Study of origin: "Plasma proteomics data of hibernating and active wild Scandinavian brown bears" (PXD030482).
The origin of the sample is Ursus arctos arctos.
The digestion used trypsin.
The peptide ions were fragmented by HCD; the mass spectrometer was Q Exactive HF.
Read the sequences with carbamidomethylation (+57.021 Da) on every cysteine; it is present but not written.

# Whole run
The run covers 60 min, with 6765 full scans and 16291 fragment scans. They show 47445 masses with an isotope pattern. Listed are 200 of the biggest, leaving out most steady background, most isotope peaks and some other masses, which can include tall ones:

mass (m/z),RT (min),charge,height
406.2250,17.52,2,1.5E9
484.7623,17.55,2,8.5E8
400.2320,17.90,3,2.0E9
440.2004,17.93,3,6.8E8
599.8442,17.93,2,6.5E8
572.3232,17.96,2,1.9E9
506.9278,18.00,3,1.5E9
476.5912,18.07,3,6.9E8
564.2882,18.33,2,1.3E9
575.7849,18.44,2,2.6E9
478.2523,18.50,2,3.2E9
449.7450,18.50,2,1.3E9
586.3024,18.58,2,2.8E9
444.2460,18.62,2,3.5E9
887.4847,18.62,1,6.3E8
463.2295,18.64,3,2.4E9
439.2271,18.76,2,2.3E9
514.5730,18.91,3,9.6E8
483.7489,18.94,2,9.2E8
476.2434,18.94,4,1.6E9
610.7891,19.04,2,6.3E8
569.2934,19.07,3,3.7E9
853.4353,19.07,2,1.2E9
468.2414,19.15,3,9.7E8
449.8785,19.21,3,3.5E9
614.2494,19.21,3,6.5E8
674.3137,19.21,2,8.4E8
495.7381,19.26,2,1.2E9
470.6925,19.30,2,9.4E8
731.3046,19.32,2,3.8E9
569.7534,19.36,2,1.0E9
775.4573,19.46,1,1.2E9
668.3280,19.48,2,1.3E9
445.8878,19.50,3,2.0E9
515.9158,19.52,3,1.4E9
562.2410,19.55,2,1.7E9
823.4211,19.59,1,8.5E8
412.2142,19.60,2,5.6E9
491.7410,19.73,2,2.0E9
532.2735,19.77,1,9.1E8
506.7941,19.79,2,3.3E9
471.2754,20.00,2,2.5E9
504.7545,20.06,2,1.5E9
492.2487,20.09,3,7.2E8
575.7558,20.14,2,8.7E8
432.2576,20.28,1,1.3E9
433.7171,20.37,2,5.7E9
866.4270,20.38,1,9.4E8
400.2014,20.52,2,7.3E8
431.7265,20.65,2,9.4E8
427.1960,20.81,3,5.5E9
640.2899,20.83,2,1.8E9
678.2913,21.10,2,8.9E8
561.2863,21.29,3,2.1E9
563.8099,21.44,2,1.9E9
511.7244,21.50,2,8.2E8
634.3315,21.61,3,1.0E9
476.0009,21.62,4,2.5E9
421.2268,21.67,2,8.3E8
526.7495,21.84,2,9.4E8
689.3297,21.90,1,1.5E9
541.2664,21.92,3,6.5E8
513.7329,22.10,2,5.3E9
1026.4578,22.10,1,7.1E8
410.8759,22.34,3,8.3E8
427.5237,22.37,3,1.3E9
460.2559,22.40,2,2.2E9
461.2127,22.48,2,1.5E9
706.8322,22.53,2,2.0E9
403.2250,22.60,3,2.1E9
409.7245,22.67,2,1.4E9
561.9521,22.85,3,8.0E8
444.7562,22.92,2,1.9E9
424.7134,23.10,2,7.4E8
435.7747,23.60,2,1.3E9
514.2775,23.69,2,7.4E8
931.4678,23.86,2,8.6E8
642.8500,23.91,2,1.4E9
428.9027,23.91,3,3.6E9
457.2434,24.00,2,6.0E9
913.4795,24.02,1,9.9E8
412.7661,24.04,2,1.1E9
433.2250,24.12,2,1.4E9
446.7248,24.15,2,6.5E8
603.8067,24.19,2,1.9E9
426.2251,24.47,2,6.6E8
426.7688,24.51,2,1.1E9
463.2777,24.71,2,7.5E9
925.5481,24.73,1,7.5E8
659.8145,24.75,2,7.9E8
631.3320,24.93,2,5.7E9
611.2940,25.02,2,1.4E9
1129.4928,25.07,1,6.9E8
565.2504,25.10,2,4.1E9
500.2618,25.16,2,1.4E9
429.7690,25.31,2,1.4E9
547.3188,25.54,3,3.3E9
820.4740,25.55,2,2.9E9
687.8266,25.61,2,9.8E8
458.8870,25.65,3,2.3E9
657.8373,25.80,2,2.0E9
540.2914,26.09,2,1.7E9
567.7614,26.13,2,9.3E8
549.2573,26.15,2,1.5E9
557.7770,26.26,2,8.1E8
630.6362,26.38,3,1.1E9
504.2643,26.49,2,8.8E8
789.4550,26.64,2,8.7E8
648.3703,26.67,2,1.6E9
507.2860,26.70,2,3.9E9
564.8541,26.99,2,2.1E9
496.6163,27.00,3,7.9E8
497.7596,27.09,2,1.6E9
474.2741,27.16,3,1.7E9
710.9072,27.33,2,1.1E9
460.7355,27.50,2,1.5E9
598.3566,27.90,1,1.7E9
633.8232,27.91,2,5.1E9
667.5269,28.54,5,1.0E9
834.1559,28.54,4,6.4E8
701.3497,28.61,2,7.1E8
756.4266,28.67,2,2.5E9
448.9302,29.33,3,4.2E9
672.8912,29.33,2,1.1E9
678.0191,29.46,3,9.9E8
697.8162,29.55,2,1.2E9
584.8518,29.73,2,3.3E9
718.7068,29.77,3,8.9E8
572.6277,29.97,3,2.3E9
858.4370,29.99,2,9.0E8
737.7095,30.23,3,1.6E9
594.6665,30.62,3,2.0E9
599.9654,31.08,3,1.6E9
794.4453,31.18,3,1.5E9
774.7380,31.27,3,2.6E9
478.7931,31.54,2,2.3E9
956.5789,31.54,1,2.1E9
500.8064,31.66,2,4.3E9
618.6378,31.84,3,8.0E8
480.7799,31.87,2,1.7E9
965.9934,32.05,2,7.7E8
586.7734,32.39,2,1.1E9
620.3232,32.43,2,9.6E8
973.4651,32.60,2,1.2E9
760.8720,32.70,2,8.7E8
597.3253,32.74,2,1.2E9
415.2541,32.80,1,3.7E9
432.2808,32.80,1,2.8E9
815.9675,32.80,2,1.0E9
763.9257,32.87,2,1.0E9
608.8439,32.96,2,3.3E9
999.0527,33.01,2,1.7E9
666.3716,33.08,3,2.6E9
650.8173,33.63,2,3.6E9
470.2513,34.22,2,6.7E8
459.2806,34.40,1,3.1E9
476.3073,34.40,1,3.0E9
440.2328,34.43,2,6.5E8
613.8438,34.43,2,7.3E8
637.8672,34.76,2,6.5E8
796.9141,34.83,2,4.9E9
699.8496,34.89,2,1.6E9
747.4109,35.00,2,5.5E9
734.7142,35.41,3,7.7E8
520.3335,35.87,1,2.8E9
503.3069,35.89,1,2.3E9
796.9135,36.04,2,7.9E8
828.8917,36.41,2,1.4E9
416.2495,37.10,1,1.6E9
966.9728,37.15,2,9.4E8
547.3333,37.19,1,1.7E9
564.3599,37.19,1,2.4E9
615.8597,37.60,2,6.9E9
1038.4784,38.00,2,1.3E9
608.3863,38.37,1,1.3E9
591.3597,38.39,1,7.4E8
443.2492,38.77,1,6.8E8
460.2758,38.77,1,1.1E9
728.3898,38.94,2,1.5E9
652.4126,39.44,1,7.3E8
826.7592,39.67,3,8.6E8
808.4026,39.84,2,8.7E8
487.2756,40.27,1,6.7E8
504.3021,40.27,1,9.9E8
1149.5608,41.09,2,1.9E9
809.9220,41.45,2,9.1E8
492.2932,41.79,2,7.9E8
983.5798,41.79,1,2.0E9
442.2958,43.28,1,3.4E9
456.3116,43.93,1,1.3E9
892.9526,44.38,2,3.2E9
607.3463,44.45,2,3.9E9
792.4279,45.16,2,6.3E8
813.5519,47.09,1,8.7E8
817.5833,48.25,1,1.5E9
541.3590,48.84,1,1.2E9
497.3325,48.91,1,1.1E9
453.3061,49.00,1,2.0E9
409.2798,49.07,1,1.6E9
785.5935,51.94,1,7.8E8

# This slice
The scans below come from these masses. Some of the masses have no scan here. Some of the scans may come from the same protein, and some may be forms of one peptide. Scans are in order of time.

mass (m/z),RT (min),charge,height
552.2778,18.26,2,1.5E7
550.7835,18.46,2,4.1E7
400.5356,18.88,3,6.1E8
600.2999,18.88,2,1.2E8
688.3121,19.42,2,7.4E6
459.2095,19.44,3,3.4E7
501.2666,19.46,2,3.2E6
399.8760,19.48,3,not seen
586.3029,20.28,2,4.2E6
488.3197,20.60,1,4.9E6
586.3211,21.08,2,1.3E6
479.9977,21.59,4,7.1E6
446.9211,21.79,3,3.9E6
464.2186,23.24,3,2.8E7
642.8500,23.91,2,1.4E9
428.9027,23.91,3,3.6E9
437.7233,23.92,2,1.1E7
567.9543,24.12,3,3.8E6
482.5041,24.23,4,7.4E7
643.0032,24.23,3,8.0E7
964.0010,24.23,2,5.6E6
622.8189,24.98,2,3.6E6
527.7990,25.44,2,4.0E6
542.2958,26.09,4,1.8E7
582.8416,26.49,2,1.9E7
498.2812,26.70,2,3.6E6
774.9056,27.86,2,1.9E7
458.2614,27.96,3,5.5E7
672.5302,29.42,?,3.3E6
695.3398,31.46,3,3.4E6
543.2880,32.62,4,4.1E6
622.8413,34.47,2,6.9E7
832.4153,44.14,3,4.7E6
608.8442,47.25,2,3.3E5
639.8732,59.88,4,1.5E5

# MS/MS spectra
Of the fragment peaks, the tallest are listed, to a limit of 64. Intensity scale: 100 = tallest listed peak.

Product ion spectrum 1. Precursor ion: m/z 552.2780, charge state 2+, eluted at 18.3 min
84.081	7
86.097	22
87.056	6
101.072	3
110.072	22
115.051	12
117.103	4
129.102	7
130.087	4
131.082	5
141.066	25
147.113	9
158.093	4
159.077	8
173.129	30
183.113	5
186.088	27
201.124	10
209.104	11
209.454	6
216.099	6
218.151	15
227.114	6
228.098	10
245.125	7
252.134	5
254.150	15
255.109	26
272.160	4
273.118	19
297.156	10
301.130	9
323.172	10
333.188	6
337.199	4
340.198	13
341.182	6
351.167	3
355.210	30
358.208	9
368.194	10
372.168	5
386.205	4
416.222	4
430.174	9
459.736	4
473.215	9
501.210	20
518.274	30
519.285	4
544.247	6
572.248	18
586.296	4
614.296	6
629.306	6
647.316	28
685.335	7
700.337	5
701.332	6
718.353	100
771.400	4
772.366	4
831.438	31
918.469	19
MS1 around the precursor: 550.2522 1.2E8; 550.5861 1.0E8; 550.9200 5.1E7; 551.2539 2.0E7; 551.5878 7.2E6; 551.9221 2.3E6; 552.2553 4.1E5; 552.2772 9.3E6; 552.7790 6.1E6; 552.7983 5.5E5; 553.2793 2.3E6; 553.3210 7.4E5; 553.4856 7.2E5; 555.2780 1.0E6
What it could be: {"GGASLAEYHAK": "secure"}
Protein: Apolipoprotein A-I (APOA1, A0A452S0P0, Ursus americanus)
Fragment assignments: 84.08: imm(K-NH3), 86.10: imm(L/I), 87.06: a2, 110.07: imm(H), 115.05: b2, 129.10: y1-H2O, 130.09: y1-NH3, 131.08: int AS-CO, 141.07: int AS-H2O, 147.11: y1, 158.09: a3, 159.08: int AS, 186.09: b3, 201.12: y2-NH3, 209.10: int HA, 216.10: int GAS, 218.15: y2, 245.13: a4, 254.15: int ASL-H2O, 255.11: b4-H2O, 272.16: int ASL, 273.12: b4, 301.13: int YH, 337.20: y3-H2O, 351.17: y6-NH3++, 355.21: y3, 358.21: a5, 368.19: b5-H2O, 372.17: int YHA, 386.21: b5, 416.22: y7++, 430.17: int EYH, 459.74: y8++, 501.21: int AEYH, 518.27: y4, 629.31: y5-H2O, 647.32: y5, 700.34: y6-H2O, 701.33: y6-NH3, 718.35: y6, 831.44: y7, 918.47: y8

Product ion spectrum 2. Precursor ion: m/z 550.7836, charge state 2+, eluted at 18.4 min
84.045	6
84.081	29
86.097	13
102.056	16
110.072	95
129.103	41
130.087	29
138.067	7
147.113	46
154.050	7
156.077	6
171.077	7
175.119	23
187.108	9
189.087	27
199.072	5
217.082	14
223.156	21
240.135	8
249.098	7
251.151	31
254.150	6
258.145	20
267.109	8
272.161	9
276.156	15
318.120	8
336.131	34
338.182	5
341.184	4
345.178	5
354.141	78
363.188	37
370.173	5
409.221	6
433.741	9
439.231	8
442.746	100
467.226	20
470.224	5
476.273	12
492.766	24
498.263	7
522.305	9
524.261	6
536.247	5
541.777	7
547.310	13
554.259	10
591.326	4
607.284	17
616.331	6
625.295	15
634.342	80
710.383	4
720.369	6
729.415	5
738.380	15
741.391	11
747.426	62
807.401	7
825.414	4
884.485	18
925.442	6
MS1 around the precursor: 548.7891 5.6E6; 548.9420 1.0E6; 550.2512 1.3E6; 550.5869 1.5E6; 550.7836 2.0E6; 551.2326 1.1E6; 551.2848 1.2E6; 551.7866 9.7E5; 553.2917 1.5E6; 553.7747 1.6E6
What it could be: {"SEHLSALSEK": "secure"}
Protein: Apolipoprotein A-I (APOA1, A0A452S0P0, Ursus americanus)
Fragment assignments: 84.05: imm(E-H2O), 84.08: imm(K-NH3), 86.10: imm(L/I), 102.06: imm(E), 110.07: imm(H), 129.10: y1-H2O, 130.09: y1-NH3, 147.11: y1, 189.09: a2, 199.07: b2-H2O, 217.08: b2, 223.16: int HL-CO, 249.10: int EH-H2O, 251.15: int HL, 254.15: int LSA-H2O, 258.15: y2-H2O, 267.11: int EH, 272.16: int LSA, 276.16: y2, 336.13: b3-H2O, 338.18: int HLS, 345.18: y3-H2O, 354.14: b3, 363.19: y3, 409.22: int HLSA, 433.74: y8-H2O++, 439.23: a4, 442.75: y8++, 467.23: b4, 476.27: y4, 498.26: y9-H2O++, 536.25: b5-H2O, 541.78: p-H2O++, 547.31: y5, 554.26: b5, 607.28: b6-H2O, 616.33: y6-H2O, 625.30: b6, 634.34: y6, 710.38: a7, 720.37: b7-H2O, 729.42: y7-H2O, 738.38: b7, 747.43: y7, 807.40: b8-H2O, 825.41: b8, 884.49: y8

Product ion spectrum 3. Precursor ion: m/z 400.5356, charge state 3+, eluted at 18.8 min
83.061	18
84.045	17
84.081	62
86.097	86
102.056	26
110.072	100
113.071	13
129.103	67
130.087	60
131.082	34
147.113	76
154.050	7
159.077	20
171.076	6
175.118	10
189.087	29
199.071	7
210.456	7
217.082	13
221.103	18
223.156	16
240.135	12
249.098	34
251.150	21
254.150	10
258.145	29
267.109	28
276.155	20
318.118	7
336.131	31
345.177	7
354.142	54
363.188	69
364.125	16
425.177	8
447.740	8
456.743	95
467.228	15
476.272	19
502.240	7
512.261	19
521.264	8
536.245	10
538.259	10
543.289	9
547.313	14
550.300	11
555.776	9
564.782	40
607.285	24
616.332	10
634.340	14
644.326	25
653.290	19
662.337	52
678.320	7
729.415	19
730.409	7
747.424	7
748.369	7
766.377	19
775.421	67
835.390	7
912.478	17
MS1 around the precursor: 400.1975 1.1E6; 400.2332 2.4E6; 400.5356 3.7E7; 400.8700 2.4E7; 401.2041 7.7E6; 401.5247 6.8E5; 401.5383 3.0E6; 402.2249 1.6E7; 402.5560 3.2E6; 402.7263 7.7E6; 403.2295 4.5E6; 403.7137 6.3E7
Compared with scan 2, this peptide measures about 99.03 Da heavier. Shared peaks include that scan's y1, y2, y3, y4 and y5. Shifted by that mass: that scan's b5 to 653.29 (b6 here).
What it could be: {"ASEHLS(fo)ALSEK": "probable"}
Protein: Apolipoprotein A-I (APOA1, A0A452S0P0, Ursus americanus)
Fragment assignments: 84.05: imm(E-H2O), 84.08: imm(K-NH3), 86.10: imm(L/I), 102.06: imm(E), 110.07: imm(H), 129.10: y1-H2O, 130.09: y1-NH3, 131.08: a2, 147.11: y1, 159.08: b2, 189.09: int SE-CO, 199.07: int SE-H2O, 217.08: int SE, 223.16: int HL-CO, 249.10: int EH-H2O, 251.15: int HL, 258.15: y2-H2O, 267.11: int EH, 276.16: y2, 336.13: int SEH-H2O, 345.18: y3-H2O, 354.14: int SEH, 363.19: y3, 425.18: b4, 447.74: y8-H2O++, 456.74: y8++, 467.23: int SEHL, 476.27: y4, 512.26: y9-H2O++, 521.26: y9++, 538.26: b5, 547.31: y5, 555.78: y10-H2O++, 564.78: y10++, 644.33: y6-H2O, 653.29: b6, 662.34: y6, 775.42: y7, 912.48: y8

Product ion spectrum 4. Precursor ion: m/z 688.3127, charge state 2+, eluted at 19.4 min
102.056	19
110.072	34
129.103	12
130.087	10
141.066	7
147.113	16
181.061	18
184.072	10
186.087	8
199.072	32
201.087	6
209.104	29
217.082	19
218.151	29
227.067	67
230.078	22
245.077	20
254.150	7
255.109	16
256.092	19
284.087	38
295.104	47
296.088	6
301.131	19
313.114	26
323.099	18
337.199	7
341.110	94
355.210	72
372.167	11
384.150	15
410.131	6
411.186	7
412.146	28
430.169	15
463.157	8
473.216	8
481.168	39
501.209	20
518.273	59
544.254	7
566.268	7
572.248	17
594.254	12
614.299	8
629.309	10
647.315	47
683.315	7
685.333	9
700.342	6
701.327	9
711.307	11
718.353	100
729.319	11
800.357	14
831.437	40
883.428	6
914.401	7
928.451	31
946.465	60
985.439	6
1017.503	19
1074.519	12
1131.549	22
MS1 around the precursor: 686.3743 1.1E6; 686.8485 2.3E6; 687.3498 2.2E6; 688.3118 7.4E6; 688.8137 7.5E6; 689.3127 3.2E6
Against scan 1, the neutral mass is about 272.07 Da heavier. Shared peaks include that scan's y1, y2, y3, y4, y5, y6 and y7.
What it could be: {"EDGGAS(fo)LAEYHAK": "probable"}
Protein: Apolipoprotein A-I (APOA1, A0A452S0P0, Ursus americanus)
Fragment assignments: 102.06: a1, 110.07: imm(H), 129.10: y1-H2O, 130.09: y1-NH3, 147.11: y1, 186.09: int GGA, 201.09: int AE, 209.10: int HA, 217.08: a2, 218.15: y2, 227.07: b2-H2O, 230.08: int DGG, 245.08: b2, 284.09: b3-H2O, 301.13: int YH, 337.20: y3-H2O, 341.11: b4-H2O, 355.21: y3, 372.17: int YHA, 412.15: b5-H2O, 501.21: int AEYH, 518.27: y4, 629.31: y5-H2O, 647.32: y5, 700.34: y6-H2O, 701.33: y6-NH3, 718.35: y6, 831.44: y7, 928.45: y8-H2O, 946.47: y8, 1017.50: y9, 1074.52: y10, 1131.55: y11

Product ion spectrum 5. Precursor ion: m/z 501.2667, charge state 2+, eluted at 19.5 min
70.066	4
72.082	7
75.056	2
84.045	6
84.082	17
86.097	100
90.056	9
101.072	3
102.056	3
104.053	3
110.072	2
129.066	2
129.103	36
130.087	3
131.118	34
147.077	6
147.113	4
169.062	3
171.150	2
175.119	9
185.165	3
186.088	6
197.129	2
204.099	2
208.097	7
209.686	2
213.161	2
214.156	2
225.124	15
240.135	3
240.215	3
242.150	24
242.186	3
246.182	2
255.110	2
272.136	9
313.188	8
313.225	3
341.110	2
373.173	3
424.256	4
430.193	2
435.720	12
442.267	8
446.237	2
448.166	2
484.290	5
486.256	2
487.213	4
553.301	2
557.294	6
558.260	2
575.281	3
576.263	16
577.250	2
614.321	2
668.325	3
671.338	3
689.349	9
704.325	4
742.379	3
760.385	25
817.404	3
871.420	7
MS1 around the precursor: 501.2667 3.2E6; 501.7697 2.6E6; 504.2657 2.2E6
What it could be: {"LQALKEDGGA": "secure"}
Protein: Apolipoprotein A-I (APOA1, A0A452S0P0, Ursus americanus)
Fragment assignments: 84.05: imm(E-H2O), 84.08: imm(K-NH3), 86.10: imm(L/I), 90.06: y1, 101.07: imm(Q), 102.06: imm(E), 129.07: y2-H2O, 147.08: y2, 186.09: y3-H2O, 204.10: y3, 214.16: a2, 225.12: b2-NH3, 242.15: b2, 242.19: int LK, 313.19: b3, 313.23: int ALK, 373.17: int KED, 430.19: int KEDG, 435.72: y9-H2O++, 442.27: int ALKE, 448.17: y5, 486.26: int LKED, 576.26: y6, 671.34: y7-H2O, 689.35: y7, 742.38: y8-H2O, 760.39: y8, 871.42: y9-NH3

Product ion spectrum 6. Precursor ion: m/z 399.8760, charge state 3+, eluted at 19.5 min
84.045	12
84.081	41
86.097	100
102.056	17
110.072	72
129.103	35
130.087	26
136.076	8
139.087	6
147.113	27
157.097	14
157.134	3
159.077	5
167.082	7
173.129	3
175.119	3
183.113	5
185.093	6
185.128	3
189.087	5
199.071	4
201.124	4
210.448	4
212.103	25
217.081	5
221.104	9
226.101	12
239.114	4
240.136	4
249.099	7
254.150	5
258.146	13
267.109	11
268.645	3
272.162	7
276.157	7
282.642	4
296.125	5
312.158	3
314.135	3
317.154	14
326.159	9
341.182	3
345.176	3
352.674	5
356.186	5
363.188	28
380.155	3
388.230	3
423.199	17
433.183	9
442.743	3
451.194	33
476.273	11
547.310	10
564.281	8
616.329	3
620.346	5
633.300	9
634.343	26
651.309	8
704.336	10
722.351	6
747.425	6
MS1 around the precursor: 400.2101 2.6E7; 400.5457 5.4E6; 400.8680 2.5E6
Compared with scan 3, the neutral mass is about 1.98 Da lighter. Shared peaks include scan 3's y1, y2, y3, y4 and y5. Moved by the same mass: that scan's b6 to 651.31.
What it could be: {"(+26)-ASEHLSALSEK": "probable"}
Protein: Apolipoprotein A-I (APOA1, A0A452S0P0, Ursus americanus)
Fragment assignments: 84.05: imm(E-H2O), 84.08: imm(K-NH3), 86.10: imm(L/I), 102.06: imm(E), 110.07: imm(H), 129.10: y1-H2O, 130.09: y1-NH3, 147.11: y1, 157.10: a2, 157.13: int AL-CO, 159.08: int SA, 167.08: b2-H2O, 173.13: int LS-CO, 183.11: int LS-H2O, 185.09: b2, 185.13: int AL, 189.09: int SE-CO, 199.07: int SE-H2O, 201.12: int LS, 217.08: int SE, 226.10: b4++, 239.11: int EH-CO, 249.10: int EH-H2O, 254.15: int LSA-H2O, 258.15: y2-H2O, 267.11: int EH, 272.16: int LSA, 276.16: y2, 282.64: b5++, 296.13: b3-H2O, 314.14: b3, 317.15: b6-H2O++, 326.16: b6++, 345.18: y3-H2O, 352.67: b7-H2O++, 363.19: y3, 423.20: a4, 433.18: b4-H2O, 442.74: y8++, 451.19: b4, 476.27: y4, 547.31: y5, 564.28: b5, 616.33: y6-H2O, 633.30: b6-H2O, 634.34: y6, 651.31: b6, 704.34: b7-H2O, 722.35: b7, 747.43: y7

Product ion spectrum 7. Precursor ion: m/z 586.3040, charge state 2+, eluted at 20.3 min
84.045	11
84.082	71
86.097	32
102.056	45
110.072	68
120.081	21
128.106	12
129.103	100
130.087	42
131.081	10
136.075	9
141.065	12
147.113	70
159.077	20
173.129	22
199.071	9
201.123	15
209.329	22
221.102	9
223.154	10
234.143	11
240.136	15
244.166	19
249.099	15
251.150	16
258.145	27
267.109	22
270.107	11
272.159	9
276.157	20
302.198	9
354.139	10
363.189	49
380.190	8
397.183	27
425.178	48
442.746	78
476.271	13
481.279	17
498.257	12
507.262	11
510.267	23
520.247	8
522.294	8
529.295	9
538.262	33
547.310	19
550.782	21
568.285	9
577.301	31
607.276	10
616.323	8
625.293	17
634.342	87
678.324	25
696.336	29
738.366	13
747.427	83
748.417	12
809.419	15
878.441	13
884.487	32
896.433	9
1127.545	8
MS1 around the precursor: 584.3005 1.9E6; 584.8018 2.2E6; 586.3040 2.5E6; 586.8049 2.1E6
Compared with scan 6, this peptide measures about 26.01 Da lighter. Shared peaks include scan 6's y1, y2, y3, y4, y5, y6, y7 and y8++. Shifted by that mass: scan 6's b2 to 159.08, b4 to 425.18, b5 to 538.26, b6 to 625.29, b7 to 696.34.
What it could be: {"ASEHLSALSEK": "secure"}
Protein: Apolipoprotein A-I (APOA1, A0A452S0P0, Ursus americanus)
Fragment assignments: 84.05: imm(E-H2O), 84.08: imm(K-NH3), 86.10: imm(L/I), 102.06: imm(E), 110.07: imm(H), 129.10: y1-H2O, 130.09: y1-NH3, 131.08: a2, 141.07: b2-H2O, 147.11: y1, 159.08: b2, 173.13: int LS-CO, 201.12: int LS, 223.15: int HL-CO, 249.10: int EH-H2O, 251.15: int HL, 258.15: y2-H2O, 267.11: int EH, 270.11: b3-H2O, 272.16: int LSA, 276.16: y2, 354.14: int SEH, 363.19: y3, 380.19: int EHL, 397.18: a4, 425.18: b4, 442.75: y8++, 476.27: y4, 498.26: y9-H2O++, 507.26: y9++, 510.27: a5, 520.25: b5-H2O, 529.30: y5-H2O, 538.26: b5, 547.31: y5, 550.78: y10++, 577.30: p-H2O++, 616.32: y6-H2O, 625.29: b6, 634.34: y6, 678.32: b7-H2O, 696.34: b7, 747.43: y7, 809.42: b8, 878.44: b9-H2O, 884.49: y8

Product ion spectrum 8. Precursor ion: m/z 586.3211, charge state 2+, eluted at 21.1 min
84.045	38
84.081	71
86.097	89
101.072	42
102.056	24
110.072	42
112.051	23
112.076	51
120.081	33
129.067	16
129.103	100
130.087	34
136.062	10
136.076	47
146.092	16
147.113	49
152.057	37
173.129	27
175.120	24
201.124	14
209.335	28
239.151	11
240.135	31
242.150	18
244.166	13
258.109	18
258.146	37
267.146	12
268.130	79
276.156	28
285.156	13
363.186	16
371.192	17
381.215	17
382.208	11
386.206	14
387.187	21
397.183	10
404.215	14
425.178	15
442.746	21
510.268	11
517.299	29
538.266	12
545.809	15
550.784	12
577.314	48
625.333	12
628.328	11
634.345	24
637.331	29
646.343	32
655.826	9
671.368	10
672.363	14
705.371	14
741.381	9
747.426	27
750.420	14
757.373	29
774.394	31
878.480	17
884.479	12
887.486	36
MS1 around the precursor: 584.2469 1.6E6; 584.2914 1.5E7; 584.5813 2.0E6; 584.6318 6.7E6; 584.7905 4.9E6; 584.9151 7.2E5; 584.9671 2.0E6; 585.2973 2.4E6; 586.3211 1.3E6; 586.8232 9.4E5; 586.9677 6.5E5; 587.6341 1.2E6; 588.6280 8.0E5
What it could be: {"(fo)-QKLQELQEK": "favoured", "QK(fo)LQELQEK": "outside chance"}
Protein: Apolipoprotein A-I (APOA1, A0A452S0P0, Ursus americanus)
Fragment assignments (top candidate): 84.05: imm(E-H2O), 84.08: imm(K-NH3), 86.10: imm(L/I), 101.07: imm(Q), 102.06: imm(E), 129.07: a1, 129.10: y1-H2O, 130.09: y1-NH3, 147.11: y1, 242.15: int LQ, 258.11: int QE, 258.15: y2-H2O, 267.15: b2-H2O, 268.13: b2-NH3, 276.16: y2, 285.16: b2, 371.19: int LQE, 381.22: b3-NH3, 386.21: y3-H2O, 387.19: y3-NH3, 404.22: y3, 517.30: y4, 577.31: p-H2O++, 628.33: y5-H2O, 637.33: b5-H2O, 646.34: y5, 750.42: b6-H2O, 757.37: y6-NH3, 774.39: y6, 878.48: b7-H2O, 887.49: y7

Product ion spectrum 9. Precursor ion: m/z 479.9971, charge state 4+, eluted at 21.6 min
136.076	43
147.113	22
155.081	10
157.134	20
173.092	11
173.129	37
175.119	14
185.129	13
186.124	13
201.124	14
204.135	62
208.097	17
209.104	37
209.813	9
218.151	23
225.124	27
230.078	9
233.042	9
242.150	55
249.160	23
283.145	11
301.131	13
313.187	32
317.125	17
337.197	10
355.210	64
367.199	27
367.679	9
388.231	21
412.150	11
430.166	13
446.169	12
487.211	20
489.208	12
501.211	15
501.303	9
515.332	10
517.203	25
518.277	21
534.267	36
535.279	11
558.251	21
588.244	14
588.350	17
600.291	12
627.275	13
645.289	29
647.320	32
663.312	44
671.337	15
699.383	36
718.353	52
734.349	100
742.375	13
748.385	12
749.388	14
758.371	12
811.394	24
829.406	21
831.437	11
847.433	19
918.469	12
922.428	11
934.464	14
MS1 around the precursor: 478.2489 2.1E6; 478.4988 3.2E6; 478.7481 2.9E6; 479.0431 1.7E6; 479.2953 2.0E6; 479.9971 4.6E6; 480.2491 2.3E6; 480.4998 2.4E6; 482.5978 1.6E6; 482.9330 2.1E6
What it could be: unassigned

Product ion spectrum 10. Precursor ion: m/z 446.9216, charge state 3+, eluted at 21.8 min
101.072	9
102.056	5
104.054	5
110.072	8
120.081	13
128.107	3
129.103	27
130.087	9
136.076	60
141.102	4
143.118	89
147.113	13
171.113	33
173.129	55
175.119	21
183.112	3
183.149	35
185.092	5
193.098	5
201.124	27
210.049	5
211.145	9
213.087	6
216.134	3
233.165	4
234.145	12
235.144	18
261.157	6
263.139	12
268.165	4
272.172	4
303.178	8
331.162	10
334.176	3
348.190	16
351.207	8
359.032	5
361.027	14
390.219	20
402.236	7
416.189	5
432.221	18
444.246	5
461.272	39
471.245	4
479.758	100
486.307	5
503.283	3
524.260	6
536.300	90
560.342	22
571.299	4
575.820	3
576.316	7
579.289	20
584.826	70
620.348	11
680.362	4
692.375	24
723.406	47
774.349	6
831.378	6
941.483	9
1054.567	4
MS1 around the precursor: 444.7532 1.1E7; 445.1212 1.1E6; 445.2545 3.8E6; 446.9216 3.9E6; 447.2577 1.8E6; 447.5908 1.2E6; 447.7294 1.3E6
What it could be: {"VAPLGAELREGAR": "secure"}
Protein: Apolipoprotein A-I (APOA1, A0A452S0P0, Ursus americanus)
Fragment assignments: 102.06: imm(E), 143.12: a2, 171.11: b2, 175.12: y1, 183.15: int PL-CO, 211.15: int PL, 268.17: b3, 303.18: y3, 351.21: y6++, 390.22: y11+++, 432.22: y4, 471.25: y9-NH3++, 479.76: y9++, 536.30: y10++, 571.30: y5-NH3, 575.82: y11-H2O++, 576.32: y11-NH3++, 584.83: y11++, 620.35: y12++, 941.48: y9-NH3, 1054.57: y10-NH3

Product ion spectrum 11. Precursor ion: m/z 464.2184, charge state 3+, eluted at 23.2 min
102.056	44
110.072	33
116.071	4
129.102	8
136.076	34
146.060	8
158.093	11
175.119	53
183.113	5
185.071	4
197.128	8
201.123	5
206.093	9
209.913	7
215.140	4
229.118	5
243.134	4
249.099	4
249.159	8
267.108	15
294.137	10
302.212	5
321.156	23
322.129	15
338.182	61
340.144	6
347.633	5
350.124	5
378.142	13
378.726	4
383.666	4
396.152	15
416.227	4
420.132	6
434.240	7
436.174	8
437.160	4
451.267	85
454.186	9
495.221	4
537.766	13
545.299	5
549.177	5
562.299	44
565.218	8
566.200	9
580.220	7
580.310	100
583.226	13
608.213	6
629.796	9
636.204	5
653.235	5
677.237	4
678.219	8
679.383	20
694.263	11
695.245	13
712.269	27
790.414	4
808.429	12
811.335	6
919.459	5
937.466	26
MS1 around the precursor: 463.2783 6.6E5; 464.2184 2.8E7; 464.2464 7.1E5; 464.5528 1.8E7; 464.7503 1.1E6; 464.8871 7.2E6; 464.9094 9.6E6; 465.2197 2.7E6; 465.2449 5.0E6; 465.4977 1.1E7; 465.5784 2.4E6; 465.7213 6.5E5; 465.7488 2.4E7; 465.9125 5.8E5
What it could be: {"NW(ox)HEEVELYR": "favoured"}
Protein: Apolipoprotein A-I (APOA1, A0A452S0P0, Ursus americanus), if the peptide is right
Fragment assignments: 102.06: imm(E), 110.07: imm(H), 136.08: imm(Y), 158.09: y1-NH3, 175.12: y1, 201.12: int EV-CO, 215.14: int EL-CO, 229.12: int EV, 243.13: int EL, 249.10: int HE-H2O, 267.11: int HE, 321.16: y2-NH3, 338.18: y2, 340.14: int W(ox)H, 347.63: b5-H2O++, 378.14: int HEE-H2O, 396.15: int HEE, 434.24: y3-NH3, 436.17: b3-H2O, 437.16: b3-NH3, 451.27: y3, 454.19: b3, 495.22: int HEEV, 537.77: y8++, 562.30: y4-H2O, 565.22: b4-H2O, 566.20: b4-NH3, 580.31: y4, 583.23: b4, 629.80: y9-H2O++, 679.38: y5, 694.26: b5-H2O, 695.25: b5-NH3, 712.27: b5, 790.41: y6-H2O, 808.43: y6, 811.34: b6, 919.46: y7-H2O, 937.47: y7

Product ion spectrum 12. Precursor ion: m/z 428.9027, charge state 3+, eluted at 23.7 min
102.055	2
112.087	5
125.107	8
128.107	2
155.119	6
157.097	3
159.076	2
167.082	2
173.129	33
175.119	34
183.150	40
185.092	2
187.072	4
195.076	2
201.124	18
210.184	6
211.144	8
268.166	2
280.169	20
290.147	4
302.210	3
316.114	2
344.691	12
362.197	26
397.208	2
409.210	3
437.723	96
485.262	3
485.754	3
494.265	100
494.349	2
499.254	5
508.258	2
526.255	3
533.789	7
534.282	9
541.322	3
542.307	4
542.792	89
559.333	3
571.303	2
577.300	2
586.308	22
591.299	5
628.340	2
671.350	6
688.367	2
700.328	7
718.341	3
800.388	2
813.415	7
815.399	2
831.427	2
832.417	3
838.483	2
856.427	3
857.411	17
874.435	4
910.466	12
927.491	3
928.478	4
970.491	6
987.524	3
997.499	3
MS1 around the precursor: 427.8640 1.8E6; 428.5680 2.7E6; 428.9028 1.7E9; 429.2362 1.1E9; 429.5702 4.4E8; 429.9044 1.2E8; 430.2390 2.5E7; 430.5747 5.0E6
What it could be: {"LSPLGEELRDR": "secure"}
Protein: Apolipoprotein A-I (APOA1, A0A452S0P0, Ursus americanus)
Fragment assignments: 102.06: imm(E), 112.09: imm(R-NH3), 157.10: int SP-CO, 159.08: int GE-CO, 167.08: int SP-H2O, 173.13: a2, 175.12: y1, 183.15: int PL-CO, 185.09: int SP, 187.07: int GE, 201.12: b2, 211.14: int PL, 268.17: int PLG, 280.17: y4++, 290.15: y2, 316.11: int GEE, 344.69: y5++, 362.20: y9+++, 397.21: int PLGE, 409.21: y6++, 437.72: y7++, 485.26: y8-H2O++, 485.75: y8-NH3++, 494.27: y8++, 526.26: int PLGEE, 533.79: y9-H2O++, 534.28: y9-NH3++, 541.32: y4-H2O, 542.31: y4-NH3, 542.79: y9++, 559.33: y4, 577.30: y10-H2O++, 586.31: y10++, 671.35: y5-NH3, 800.39: y6-NH3, 856.43: y7-H2O, 857.41: y7-NH3, 874.44: y7, 970.49: y8-NH3, 987.52: y8

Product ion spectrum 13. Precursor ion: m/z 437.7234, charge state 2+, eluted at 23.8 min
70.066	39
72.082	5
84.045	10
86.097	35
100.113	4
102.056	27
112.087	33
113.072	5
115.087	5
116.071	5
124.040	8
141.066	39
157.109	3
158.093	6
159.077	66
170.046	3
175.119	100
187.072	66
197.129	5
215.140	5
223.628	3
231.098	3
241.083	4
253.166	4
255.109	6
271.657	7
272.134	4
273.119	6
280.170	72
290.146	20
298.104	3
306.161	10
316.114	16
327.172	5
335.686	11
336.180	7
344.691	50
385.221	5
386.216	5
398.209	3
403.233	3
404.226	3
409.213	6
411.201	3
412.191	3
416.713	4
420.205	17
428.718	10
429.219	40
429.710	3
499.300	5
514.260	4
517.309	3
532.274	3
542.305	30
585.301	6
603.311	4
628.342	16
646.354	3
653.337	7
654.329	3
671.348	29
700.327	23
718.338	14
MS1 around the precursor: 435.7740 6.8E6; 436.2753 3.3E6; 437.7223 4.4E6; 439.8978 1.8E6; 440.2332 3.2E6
Against scan 12, the neutral mass is about 410.25 Da lighter. The two peak together, so the shorter may have broken off the longer in the ion source. Shared peaks include scan 12's y1, y2, y4++, y5++ and y6++.
What it could be: {"GEELRDR": "secure"}
Protein: Apolipoprotein A-I (APOA1, A0A452S0P0, Ursus americanus)
Fragment assignments: 84.05: imm(E-H2O), 86.10: imm(L/I), 102.06: imm(E), 112.09: imm(R-NH3), 157.11: y1-H2O, 158.09: y1-NH3, 159.08: a2, 175.12: y1, 187.07: b2, 271.66: y4-NH3++, 272.13: y2-H2O, 273.12: y2-NH3, 280.17: y4++, 290.15: y2, 298.10: b3-H2O, 316.11: b3, 335.69: y5-H2O++, 336.18: y5-NH3++, 344.69: y5++, 385.22: int LRD, 409.21: y6++, 428.72: p-H2O++, 429.22: y3-NH3, 514.26: int ELRD, 542.31: y4-NH3, 585.30: b5, 671.35: y5-NH3, 700.33: b6

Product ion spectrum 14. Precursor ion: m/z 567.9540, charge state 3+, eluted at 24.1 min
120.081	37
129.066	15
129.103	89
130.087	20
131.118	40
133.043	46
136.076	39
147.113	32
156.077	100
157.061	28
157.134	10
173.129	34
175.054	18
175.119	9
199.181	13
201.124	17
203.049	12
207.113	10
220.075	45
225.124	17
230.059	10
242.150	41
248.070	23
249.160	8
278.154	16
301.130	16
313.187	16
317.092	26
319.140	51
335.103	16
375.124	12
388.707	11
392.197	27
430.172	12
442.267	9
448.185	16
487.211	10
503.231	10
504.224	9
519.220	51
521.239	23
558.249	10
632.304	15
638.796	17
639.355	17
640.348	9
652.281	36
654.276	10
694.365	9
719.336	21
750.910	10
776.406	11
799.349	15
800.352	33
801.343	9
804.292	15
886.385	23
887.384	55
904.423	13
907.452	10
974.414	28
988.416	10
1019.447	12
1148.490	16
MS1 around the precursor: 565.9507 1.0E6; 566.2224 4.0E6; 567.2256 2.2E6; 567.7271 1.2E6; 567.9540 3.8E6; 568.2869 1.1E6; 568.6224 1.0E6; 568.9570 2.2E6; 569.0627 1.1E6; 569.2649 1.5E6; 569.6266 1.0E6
Against scan 5, this peptide measures about 700.32 Da heavier. Recurring here: scan 5's b2 and b3. Moved by the same mass: scan 5's y3 to 904.42 (y9 here), y5 to 1148.49 (y11 here).
What it could be: {"LQALKEDGGASLAEYH": "secure"}
Protein: Apolipoprotein A-I (APOA1, A0A452S0P0, Ursus americanus)
Fragment assignments: 136.08: imm(Y), 156.08: y1, 225.12: b2-NH3, 242.15: b2, 301.13: y2-H2O, 313.19: b3, 319.14: y2, 430.17: y3-H2O, 442.27: int ALKE, 448.19: y3, 519.22: y4, 632.30: y5, 638.80: y12++, 719.34: y6, 904.42: y9, 1019.45: y10, 1148.49: y11

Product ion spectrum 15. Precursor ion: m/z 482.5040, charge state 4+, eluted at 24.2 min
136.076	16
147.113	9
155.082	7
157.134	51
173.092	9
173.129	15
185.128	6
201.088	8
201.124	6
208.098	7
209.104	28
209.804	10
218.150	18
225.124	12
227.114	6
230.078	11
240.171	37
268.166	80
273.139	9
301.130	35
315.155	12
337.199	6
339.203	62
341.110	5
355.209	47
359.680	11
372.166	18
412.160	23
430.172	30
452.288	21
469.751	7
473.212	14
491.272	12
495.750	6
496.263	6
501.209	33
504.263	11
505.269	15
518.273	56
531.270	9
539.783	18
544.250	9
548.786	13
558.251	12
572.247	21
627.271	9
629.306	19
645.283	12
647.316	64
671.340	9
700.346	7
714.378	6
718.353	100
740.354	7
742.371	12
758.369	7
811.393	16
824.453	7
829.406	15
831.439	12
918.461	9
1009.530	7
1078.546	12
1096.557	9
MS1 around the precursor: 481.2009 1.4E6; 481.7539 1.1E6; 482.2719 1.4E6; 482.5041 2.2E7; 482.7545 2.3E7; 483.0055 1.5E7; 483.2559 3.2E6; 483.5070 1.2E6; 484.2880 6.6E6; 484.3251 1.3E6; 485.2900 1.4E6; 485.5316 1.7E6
Against scan 1, the neutral mass is about 823.45 Da heavier. The peaks in common include scan 1's y1, y2, y3, y4, y5, y6, y7 and y8. Shifted by that mass: scan 1's b3 to 1009.53 (b10 here), b4 to 1096.56 (b11 here).
What it could be: {"(+26)-LQALKEDGGASLAEYHAK": "probable"}
Protein: Apolipoprotein A-I (APOA1, A0A452S0P0, Ursus americanus)
Fragment assignments: 136.08: imm(Y), 147.11: y1, 157.13: int AL-CO, 173.09: int AE-CO, 185.13: int AL, 201.09: int AE, 201.12: y2-NH3, 209.10: int HA, 218.15: y2, 230.08: int DGG, 240.17: a2, 268.17: b2, 301.13: int YH, 315.16: y5-H2O++, 337.20: y3-H2O, 339.20: b3, 355.21: y3, 359.68: y6++, 372.17: int YHA, 412.16: int EYH-H2O, 430.17: int EYH, 452.29: b4, 469.75: b9++, 496.26: b10-H2O++, 501.21: int AEYH, 505.27: b10++, 518.27: y4, 539.78: b11-H2O++, 548.79: b11++, 629.31: y5-H2O, 647.32: y5, 700.35: y6-H2O, 718.35: y6, 824.45: b7, 831.44: y7, 918.46: y8, 1009.53: b10, 1078.55: b11-H2O, 1096.56: b11

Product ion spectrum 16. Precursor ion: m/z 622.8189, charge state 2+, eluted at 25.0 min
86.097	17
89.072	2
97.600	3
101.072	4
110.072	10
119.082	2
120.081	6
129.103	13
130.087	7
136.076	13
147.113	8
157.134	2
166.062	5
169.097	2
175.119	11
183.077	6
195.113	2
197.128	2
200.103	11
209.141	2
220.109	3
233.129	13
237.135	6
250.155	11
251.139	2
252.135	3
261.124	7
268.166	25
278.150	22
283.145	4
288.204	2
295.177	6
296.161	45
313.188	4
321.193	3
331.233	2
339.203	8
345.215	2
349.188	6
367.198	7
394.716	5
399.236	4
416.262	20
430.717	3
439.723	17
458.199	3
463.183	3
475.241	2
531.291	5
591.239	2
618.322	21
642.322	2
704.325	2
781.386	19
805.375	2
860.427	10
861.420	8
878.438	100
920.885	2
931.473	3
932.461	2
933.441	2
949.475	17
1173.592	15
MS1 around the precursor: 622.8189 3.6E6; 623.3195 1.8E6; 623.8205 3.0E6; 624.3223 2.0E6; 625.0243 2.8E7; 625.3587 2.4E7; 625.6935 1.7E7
What it could be: {"AQ(-nh3)LAPYSDQLR": "uncertain"}
Protein: Apolipoprotein A-I (APOA1, A0A452S0P0, Ursus americanus), if the peptide is right
Fragment assignments: 86.10: imm(L/I), 101.07: imm(Q), 136.08: imm(Y), 169.10: int AP, 175.12: y1, 183.08: b2, 233.13: int PY-CO, 261.12: int PY, 268.17: a3, 278.15: b3-H2O, 288.20: y2, 296.16: b3, 339.20: a4, 349.19: b4-H2O, 367.20: b4, 399.24: y3-NH3, 416.26: y3, 430.72: y7-H2O++, 439.72: y7++, 463.18: int PYSD, 475.24: y8++, 531.29: y4, 591.24: int PYSDQ, 618.32: y5, 704.33: int PYSDQL, 781.39: y6, 860.43: y7-H2O, 861.42: y7-NH3, 878.44: y7, 931.47: y8-H2O, 949.48: y8, 1173.59: y10

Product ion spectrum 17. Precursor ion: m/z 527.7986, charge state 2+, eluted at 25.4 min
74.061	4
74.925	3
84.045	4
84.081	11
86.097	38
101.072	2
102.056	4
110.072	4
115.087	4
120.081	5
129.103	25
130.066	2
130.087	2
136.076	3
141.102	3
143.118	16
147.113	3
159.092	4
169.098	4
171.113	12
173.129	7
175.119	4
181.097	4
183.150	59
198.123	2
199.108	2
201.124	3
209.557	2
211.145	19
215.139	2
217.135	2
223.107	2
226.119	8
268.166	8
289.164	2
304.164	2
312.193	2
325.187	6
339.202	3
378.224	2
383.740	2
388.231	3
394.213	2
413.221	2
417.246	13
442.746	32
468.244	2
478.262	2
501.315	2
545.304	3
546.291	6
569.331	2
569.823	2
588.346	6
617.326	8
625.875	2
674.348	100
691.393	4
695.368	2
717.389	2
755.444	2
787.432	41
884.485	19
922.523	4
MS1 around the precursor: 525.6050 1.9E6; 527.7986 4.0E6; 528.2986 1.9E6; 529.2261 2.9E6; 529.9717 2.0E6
Compared with scan 10, the neutral mass is about 284.16 Da lighter. Shared peaks include scan 10's b2 and b3. Moved by the same mass, divided by the ion's charge: scan 10's y11++ to 442.75 (y8++ here), y12++ to 478.26 (y9++ here).
What it could be: {"VAPLGAELRE": "secure"}
Protein: Apolipoprotein A-I (APOA1, A0A452S0P0, Ursus americanus)
Fragment assignments: 84.05: imm(E-H2O), 86.10: imm(L/I), 102.06: imm(E), 141.10: int AP-CO, 143.12: a2, 169.10: int AP, 171.11: b2, 183.15: int PL-CO, 211.15: int PL, 268.17: b3, 304.16: y2, 339.20: int APLG, 417.25: y3, 442.75: y8++, 468.24: int PLGAE, 478.26: y9++, 546.29: y4, 617.33: y5, 674.35: y6, 787.43: y7, 884.49: y8

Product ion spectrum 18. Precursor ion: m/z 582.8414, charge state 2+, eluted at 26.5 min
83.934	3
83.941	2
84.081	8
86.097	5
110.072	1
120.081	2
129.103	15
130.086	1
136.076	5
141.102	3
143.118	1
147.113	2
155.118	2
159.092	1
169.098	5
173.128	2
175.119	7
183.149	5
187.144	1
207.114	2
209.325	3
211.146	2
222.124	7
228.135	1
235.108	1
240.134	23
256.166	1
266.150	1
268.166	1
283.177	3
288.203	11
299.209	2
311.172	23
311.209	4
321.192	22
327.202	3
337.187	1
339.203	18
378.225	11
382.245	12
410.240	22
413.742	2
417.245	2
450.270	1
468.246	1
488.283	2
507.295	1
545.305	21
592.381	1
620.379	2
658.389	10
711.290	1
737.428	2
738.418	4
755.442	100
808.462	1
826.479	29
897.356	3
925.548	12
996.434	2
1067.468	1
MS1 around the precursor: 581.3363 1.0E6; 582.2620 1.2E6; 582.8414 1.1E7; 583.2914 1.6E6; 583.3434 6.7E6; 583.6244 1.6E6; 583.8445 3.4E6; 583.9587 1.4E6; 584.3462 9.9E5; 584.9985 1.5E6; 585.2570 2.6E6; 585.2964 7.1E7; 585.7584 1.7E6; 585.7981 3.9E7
What it could be: {"(pyro)-QKVAPLGAELR": "secure"}
Protein: Apolipoprotein A-I (APOA1, A0A452S0P0, Ursus americanus)
Fragment assignments: 84.08: imm(K-NH3), 86.10: imm(L/I), 141.10: int AP-CO, 169.10: int AP, 175.12: y1, 183.15: int PL-CO, 211.15: int PL, 222.12: b2-H2O, 240.13: b2, 268.17: int VAP, 288.20: y2, 299.21: int KVA, 311.21: a3, 321.19: b3-H2O, 339.20: b3, 378.23: y7++, 382.25: a4, 410.24: b4, 413.74: y8++, 417.25: y3, 468.25: int PLGAE, 488.28: y4, 507.30: b5, 545.31: y5, 592.38: a6, 620.38: b6, 658.39: y6, 737.43: y7-H2O, 738.42: y7-NH3, 755.44: y7, 808.46: y8-H2O, 826.48: y8, 925.55: y9

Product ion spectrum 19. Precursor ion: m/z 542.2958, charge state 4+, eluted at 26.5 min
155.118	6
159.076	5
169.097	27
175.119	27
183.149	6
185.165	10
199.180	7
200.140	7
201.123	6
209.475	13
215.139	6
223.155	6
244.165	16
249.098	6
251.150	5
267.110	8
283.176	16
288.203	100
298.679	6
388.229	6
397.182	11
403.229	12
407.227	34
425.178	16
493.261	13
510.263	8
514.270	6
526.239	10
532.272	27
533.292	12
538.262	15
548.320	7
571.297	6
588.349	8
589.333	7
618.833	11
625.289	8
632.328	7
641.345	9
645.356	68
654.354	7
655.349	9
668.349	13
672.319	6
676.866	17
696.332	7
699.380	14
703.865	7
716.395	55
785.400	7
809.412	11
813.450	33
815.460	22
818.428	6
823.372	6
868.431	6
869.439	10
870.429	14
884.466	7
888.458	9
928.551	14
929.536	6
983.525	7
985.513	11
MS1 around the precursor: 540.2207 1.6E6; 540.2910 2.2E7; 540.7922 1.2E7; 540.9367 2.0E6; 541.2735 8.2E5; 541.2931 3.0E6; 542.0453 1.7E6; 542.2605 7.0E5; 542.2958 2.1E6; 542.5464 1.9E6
What it could be: {"ASEHLSALSEKAKPALEDLR via the M+1 peak": "secure"}
Protein: Apolipoprotein A-I (APOA1, A0A452S0P0, Ursus americanus)
Fragment assignments: 159.08: b2, 169.10: int PA, 175.12: y1, 200.14: int KA, 201.12: int LS, 223.16: int HL-CO, 249.10: int EH-H2O, 251.15: int HL, 267.11: int EH, 288.20: y2, 397.18: a4, 403.23: y3, 407.23: y7++, 425.18: b4, 532.27: y4, 538.26: b5, 625.29: b6, 645.36: y5, 668.35: b13-NH3++, 676.87: b13++, 696.33: b7, 716.40: y6, 809.41: b8, 813.45: y7

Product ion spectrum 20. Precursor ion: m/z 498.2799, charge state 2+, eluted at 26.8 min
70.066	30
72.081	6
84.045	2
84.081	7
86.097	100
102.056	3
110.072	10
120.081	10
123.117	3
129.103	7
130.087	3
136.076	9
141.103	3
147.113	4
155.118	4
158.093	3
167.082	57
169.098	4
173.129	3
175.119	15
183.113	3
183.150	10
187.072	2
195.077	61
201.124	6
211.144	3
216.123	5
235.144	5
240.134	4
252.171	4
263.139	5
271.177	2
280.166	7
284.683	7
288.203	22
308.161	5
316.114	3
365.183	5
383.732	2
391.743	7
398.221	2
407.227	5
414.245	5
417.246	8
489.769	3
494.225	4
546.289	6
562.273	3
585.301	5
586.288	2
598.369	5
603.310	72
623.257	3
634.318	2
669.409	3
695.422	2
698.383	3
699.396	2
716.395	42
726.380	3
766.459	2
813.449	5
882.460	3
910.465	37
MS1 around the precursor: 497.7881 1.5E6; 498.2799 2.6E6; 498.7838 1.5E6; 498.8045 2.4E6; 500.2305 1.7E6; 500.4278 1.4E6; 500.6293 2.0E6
What it could be: {"LS(-h2o)PLGEELR": "probable"}
Protein: Apolipoprotein A-I (APOA1, A0A452S0P0, Ursus americanus)
Fragment assignments: 70.07: imm(P), 84.05: imm(E-H2O), 86.10: imm(L/I), 102.06: imm(E), 155.12: a2, 158.09: y1-NH3, 167.08: int S(-h2o)P, 175.12: y1, 183.11: b2, 183.15: int PL-CO, 187.07: int GE, 211.14: int PL, 252.17: a3, 271.18: y2-NH3, 280.17: b3, 288.20: y2, 316.11: int GEE, 398.22: y7-H2O++, 407.23: y7++, 417.25: y3, 489.77: p-NH3++, 546.29: y4, 585.30: y5-H2O, 586.29: y5-NH3, 603.31: y5, 698.38: y6-H2O, 716.40: y6, 813.45: y7

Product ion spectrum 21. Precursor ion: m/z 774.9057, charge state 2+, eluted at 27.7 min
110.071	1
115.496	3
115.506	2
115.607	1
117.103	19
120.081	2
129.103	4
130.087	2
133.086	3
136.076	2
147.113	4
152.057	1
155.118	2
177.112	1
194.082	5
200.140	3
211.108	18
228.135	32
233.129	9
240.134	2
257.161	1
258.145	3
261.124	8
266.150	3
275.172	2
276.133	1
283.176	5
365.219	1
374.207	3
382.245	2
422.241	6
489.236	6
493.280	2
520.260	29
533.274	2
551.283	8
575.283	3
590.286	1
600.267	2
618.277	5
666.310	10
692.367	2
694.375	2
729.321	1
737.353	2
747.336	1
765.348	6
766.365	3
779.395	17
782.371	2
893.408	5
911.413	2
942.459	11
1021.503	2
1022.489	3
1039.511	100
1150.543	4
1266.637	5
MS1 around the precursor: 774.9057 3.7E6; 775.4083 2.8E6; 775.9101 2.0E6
What it could be: {"(+26)-QKVQPYLDEFQK": "uncertain"}
Protein: Apolipoprotein A-I (APOA1, A0A452S0P0, Ursus americanus), if the peptide is right
Fragment assignments: 120.08: imm(F), 129.10: y1-H2O, 130.09: y1-NH3, 136.08: imm(Y), 147.11: y1, 200.14: int VQ-CO, 228.14: int VQ, 233.13: int PY-CO, 257.16: y2-H2O, 258.15: y2-NH3, 261.12: int PY, 266.15: b2-NH3, 275.17: y2, 276.13: int FQ, 283.18: b2, 365.22: b3-NH3, 374.21: int PYL, 382.25: b3, 422.24: y3, 489.24: int PYLD, 493.28: b4-NH3, 520.26: y8++, 533.27: y4-H2O, 551.28: y4, 575.28: y9-H2O++, 618.28: int PYLDE, 666.31: y5, 765.35: int PYLDEF, 779.40: y6, 942.46: y7, 1021.50: y8-H2O, 1022.49: y8-NH3, 1039.51: y8, 1150.54: y9-NH3, 1266.64: y10

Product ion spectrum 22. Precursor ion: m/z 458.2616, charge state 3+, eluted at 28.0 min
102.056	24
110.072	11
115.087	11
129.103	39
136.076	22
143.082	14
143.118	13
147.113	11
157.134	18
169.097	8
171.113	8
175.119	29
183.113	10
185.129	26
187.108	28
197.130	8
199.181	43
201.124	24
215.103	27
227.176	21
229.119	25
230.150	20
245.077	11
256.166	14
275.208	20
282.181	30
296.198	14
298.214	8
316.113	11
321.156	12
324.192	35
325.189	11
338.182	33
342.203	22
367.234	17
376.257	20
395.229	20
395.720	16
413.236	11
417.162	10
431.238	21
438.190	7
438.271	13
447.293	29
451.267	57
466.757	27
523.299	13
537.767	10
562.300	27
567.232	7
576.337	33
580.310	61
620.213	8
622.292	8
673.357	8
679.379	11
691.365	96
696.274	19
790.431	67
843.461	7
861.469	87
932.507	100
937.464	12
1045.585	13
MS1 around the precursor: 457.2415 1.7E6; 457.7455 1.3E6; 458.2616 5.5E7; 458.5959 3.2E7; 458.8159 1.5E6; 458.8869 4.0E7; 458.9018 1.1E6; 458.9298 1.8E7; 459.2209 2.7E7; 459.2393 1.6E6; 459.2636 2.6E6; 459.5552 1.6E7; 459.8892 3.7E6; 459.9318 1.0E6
What it could be: {"VS(fo)LLAAVDEATKK": "uncertain", "(fo)-VSLLAAVDEATKK": "outside chance"}
Protein: Apolipoprotein A-I (APOA1, A0A452S0P0, Ursus americanus), if the peptide is right
Fragment assignments (top candidate): 102.06: imm(E), 115.09: int AA-CO, 129.10: y1-H2O, 143.08: int AA, 143.12: int AV-CO, 147.11: y1, 157.13: int LA-CO, 171.11: int AV, 185.13: int LA, 187.11: a2, 199.18: int LL-CO, 201.12: int S(fo)L-CO, 215.10: b2, 227.18: int LL, 229.12: int S(fo)L, 230.15: int TK, 245.08: int DE, 256.17: int LAA, 275.21: y2, 298.21: int LLA, 316.11: int DEA, 324.19: int S(fo)LL-H2O, 342.20: int S(fo)LL, 376.26: y3, 395.72: y7++, 417.16: int DEAT, 431.24: y8++, 447.29: y4, 466.76: y9++, 523.30: y10++, 576.34: y5, 673.36: y6-H2O, 691.37: y6, 790.43: y7, 843.46: y8-H2O, 861.47: y8, 932.51: y9, 1045.59: y10

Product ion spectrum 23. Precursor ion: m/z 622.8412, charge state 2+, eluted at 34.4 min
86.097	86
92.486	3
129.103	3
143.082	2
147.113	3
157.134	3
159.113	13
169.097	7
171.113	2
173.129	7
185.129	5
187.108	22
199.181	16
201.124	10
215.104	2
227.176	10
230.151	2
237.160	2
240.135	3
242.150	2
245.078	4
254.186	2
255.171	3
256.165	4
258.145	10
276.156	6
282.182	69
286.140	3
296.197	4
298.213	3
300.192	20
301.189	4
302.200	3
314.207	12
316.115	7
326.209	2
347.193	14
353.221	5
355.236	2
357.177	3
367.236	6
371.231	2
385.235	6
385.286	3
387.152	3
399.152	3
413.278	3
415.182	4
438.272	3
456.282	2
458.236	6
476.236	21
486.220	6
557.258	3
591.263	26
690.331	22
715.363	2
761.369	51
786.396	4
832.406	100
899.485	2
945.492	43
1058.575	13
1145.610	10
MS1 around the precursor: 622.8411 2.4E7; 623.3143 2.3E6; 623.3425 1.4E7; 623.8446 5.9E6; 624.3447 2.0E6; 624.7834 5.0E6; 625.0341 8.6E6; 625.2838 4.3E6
What it could be: {"VSLLAAVDEAT(fo)K": "probable"}
Protein: Apolipoprotein A-I (APOA1, A0A452S0P0, Ursus americanus)
Fragment assignments: 86.10: imm(L/I), 129.10: y1-H2O, 143.08: int AA, 147.11: y1, 157.13: int LA-CO, 159.11: a2, 169.10: b2-H2O, 171.11: int AV, 173.13: int SL-CO, 185.13: int LA, 187.11: b2, 199.18: int LL-CO, 201.12: int SL, 215.10: int VD, 227.18: int LL, 242.15: int AAV, 245.08: int DE, 256.17: int LAA, 258.15: y2-H2O, 276.16: y2, 282.18: b3-H2O, 286.14: int AVD, 296.20: int SLL-H2O, 298.21: int LLA, 300.19: b3, 314.21: int SLL, 316.12: int DEA, 347.19: y3, 355.24: int LAAV, 357.18: int AAVD, 413.28: b4, 415.18: int AVDE, 476.24: y4, 591.26: y5, 690.33: y6, 761.37: y7, 832.41: y8, 945.49: y9, 1058.58: y10, 1145.61: y11

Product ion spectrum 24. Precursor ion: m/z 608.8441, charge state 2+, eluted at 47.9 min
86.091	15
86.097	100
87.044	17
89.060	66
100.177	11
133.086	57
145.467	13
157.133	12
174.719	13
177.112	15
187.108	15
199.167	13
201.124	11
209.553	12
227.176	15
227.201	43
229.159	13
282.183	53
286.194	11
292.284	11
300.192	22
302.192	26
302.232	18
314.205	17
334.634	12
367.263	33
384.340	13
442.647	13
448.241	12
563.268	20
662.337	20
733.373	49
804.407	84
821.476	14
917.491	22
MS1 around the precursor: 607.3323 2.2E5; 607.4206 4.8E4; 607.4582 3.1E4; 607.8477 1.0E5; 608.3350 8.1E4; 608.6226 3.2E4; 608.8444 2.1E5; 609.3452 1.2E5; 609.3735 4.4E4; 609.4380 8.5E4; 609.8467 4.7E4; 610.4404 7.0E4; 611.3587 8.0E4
Relative to scan 23, the neutral mass is about 27.99 Da lighter. The peaks in common include scan 23's b2 and b3. Moved by the same mass: scan 23's y4 to 448.24, y5 to 563.27, y6 to 662.34, y7 to 733.37, y8 to 804.41.
What it could be: {"VSLLAAVDEATK": "secure"}
Protein: Apolipoprotein A-I (APOA1, A0A452S0P0, Ursus americanus)
Fragment assignments: 86.10: imm(L/I), 187.11: b2, 201.12: int SL, 227.18: int LL, 282.18: b3-H2O, 300.19: b3, 314.21: int SLL, 448.24: y4, 563.27: y5, 662.34: y6, 733.37: y7, 804.41: y8, 917.49: y9

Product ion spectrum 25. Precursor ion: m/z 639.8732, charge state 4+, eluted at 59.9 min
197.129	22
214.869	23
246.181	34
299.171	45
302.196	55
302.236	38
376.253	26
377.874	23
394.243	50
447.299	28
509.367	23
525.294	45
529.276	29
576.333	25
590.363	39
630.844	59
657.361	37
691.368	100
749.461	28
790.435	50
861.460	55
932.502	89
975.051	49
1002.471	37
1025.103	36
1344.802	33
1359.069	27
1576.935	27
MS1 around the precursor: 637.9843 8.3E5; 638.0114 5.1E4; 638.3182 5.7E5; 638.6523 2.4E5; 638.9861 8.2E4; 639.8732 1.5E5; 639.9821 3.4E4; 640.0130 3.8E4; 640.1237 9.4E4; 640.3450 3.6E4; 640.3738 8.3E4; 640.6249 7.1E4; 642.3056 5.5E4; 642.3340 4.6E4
What it could be: {"QGLLPVLESFKVSLLAAVDEATKK": "probable"}
Protein: Apolipoprotein A-I (APOA1, A0A452S0P0, Ursus americanus)
Fragment assignments: 197.13: int PV, 299.17: b3, 376.25: y3, 394.24: b4-H2O, 447.30: y4, 576.33: y5, 590.36: b6-H2O, 691.37: y6, 790.44: y7, 861.46: y8, 932.50: y9, 975.05: y18++

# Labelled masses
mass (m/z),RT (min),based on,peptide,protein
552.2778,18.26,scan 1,GGASLAEYHAK,APOA1
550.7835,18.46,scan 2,SEHLSALSEK,APOA1
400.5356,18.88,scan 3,ASEHLS(fo)ALSEK,APOA1
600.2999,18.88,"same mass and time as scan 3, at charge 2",ASEHLS(fo)ALSEK,APOA1
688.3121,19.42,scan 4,EDGGAS(fo)LAEYHAK,APOA1
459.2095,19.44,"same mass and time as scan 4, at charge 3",EDGGAS(fo)LAEYHAK,APOA1
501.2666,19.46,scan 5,LQALKEDGGA,APOA1
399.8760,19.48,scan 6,(+26)-ASEHLSALSEK,APOA1
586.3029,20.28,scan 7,ASEHLSALSEK,APOA1
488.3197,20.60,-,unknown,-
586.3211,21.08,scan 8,(fo)-QKLQELQEK (site uncertain),APOA1
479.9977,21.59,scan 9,unknown,-
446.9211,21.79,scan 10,VAPLGAELREGAR,APOA1
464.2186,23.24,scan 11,NW(ox)HEEVELYR (uncertain),"APOA1, if the peptide is right"
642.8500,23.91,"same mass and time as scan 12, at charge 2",LSPLGEELRDR,APOA1
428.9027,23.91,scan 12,LSPLGEELRDR,APOA1
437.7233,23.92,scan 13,GEELRDR,APOA1
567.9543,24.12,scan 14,LQALKEDGGASLAEYH,APOA1
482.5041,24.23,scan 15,(+26)-LQALKEDGGASLAEYHAK,APOA1
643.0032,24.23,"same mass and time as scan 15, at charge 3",(+26)-LQALKEDGGASLAEYHAK,APOA1
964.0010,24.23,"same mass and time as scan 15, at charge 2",(+26)-LQALKEDGGASLAEYHAK,APOA1
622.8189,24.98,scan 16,AQ(-nh3)LAPYSDQLR (uncertain),"APOA1, if the peptide is right"
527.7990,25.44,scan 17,VAPLGAELRE,APOA1
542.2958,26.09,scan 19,ASEHLSALSEKAKPALEDLR via the M+1 peak,APOA1
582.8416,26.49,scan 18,(pyro)-QKVAPLGAELR,APOA1
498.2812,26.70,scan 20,LS(-h2o)PLGEELR,APOA1
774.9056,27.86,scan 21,(+26)-QKVQPYLDEFQK (uncertain),"APOA1, if the peptide is right"
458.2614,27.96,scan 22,VS(fo)LLAAVDEATKK (only a guess),"APOA1, if the peptide is right"
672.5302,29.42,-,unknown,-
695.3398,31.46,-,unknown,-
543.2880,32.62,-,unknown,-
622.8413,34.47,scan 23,VSLLAAVDEAT(fo)K,APOA1
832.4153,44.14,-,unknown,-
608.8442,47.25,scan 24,VSLLAAVDEATK,APOA1
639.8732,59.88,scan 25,QGLLPVLESFKVSLLAAVDEATKK,APOA1

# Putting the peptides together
- Scans 1, 2, 3, 4, 5, 6, 7, 8, 10, 12, 13, 14, 15, 17, 18, 19, 20, 23, 24 and 25: 17 peptides of Apolipoprotein A-I (APOA1, A0A452S0P0, Ursus americanus). These scans cover residues 140-174 and 201-262 of its 266 residues. Scans 11, 16, 21 and 22 may belong here too.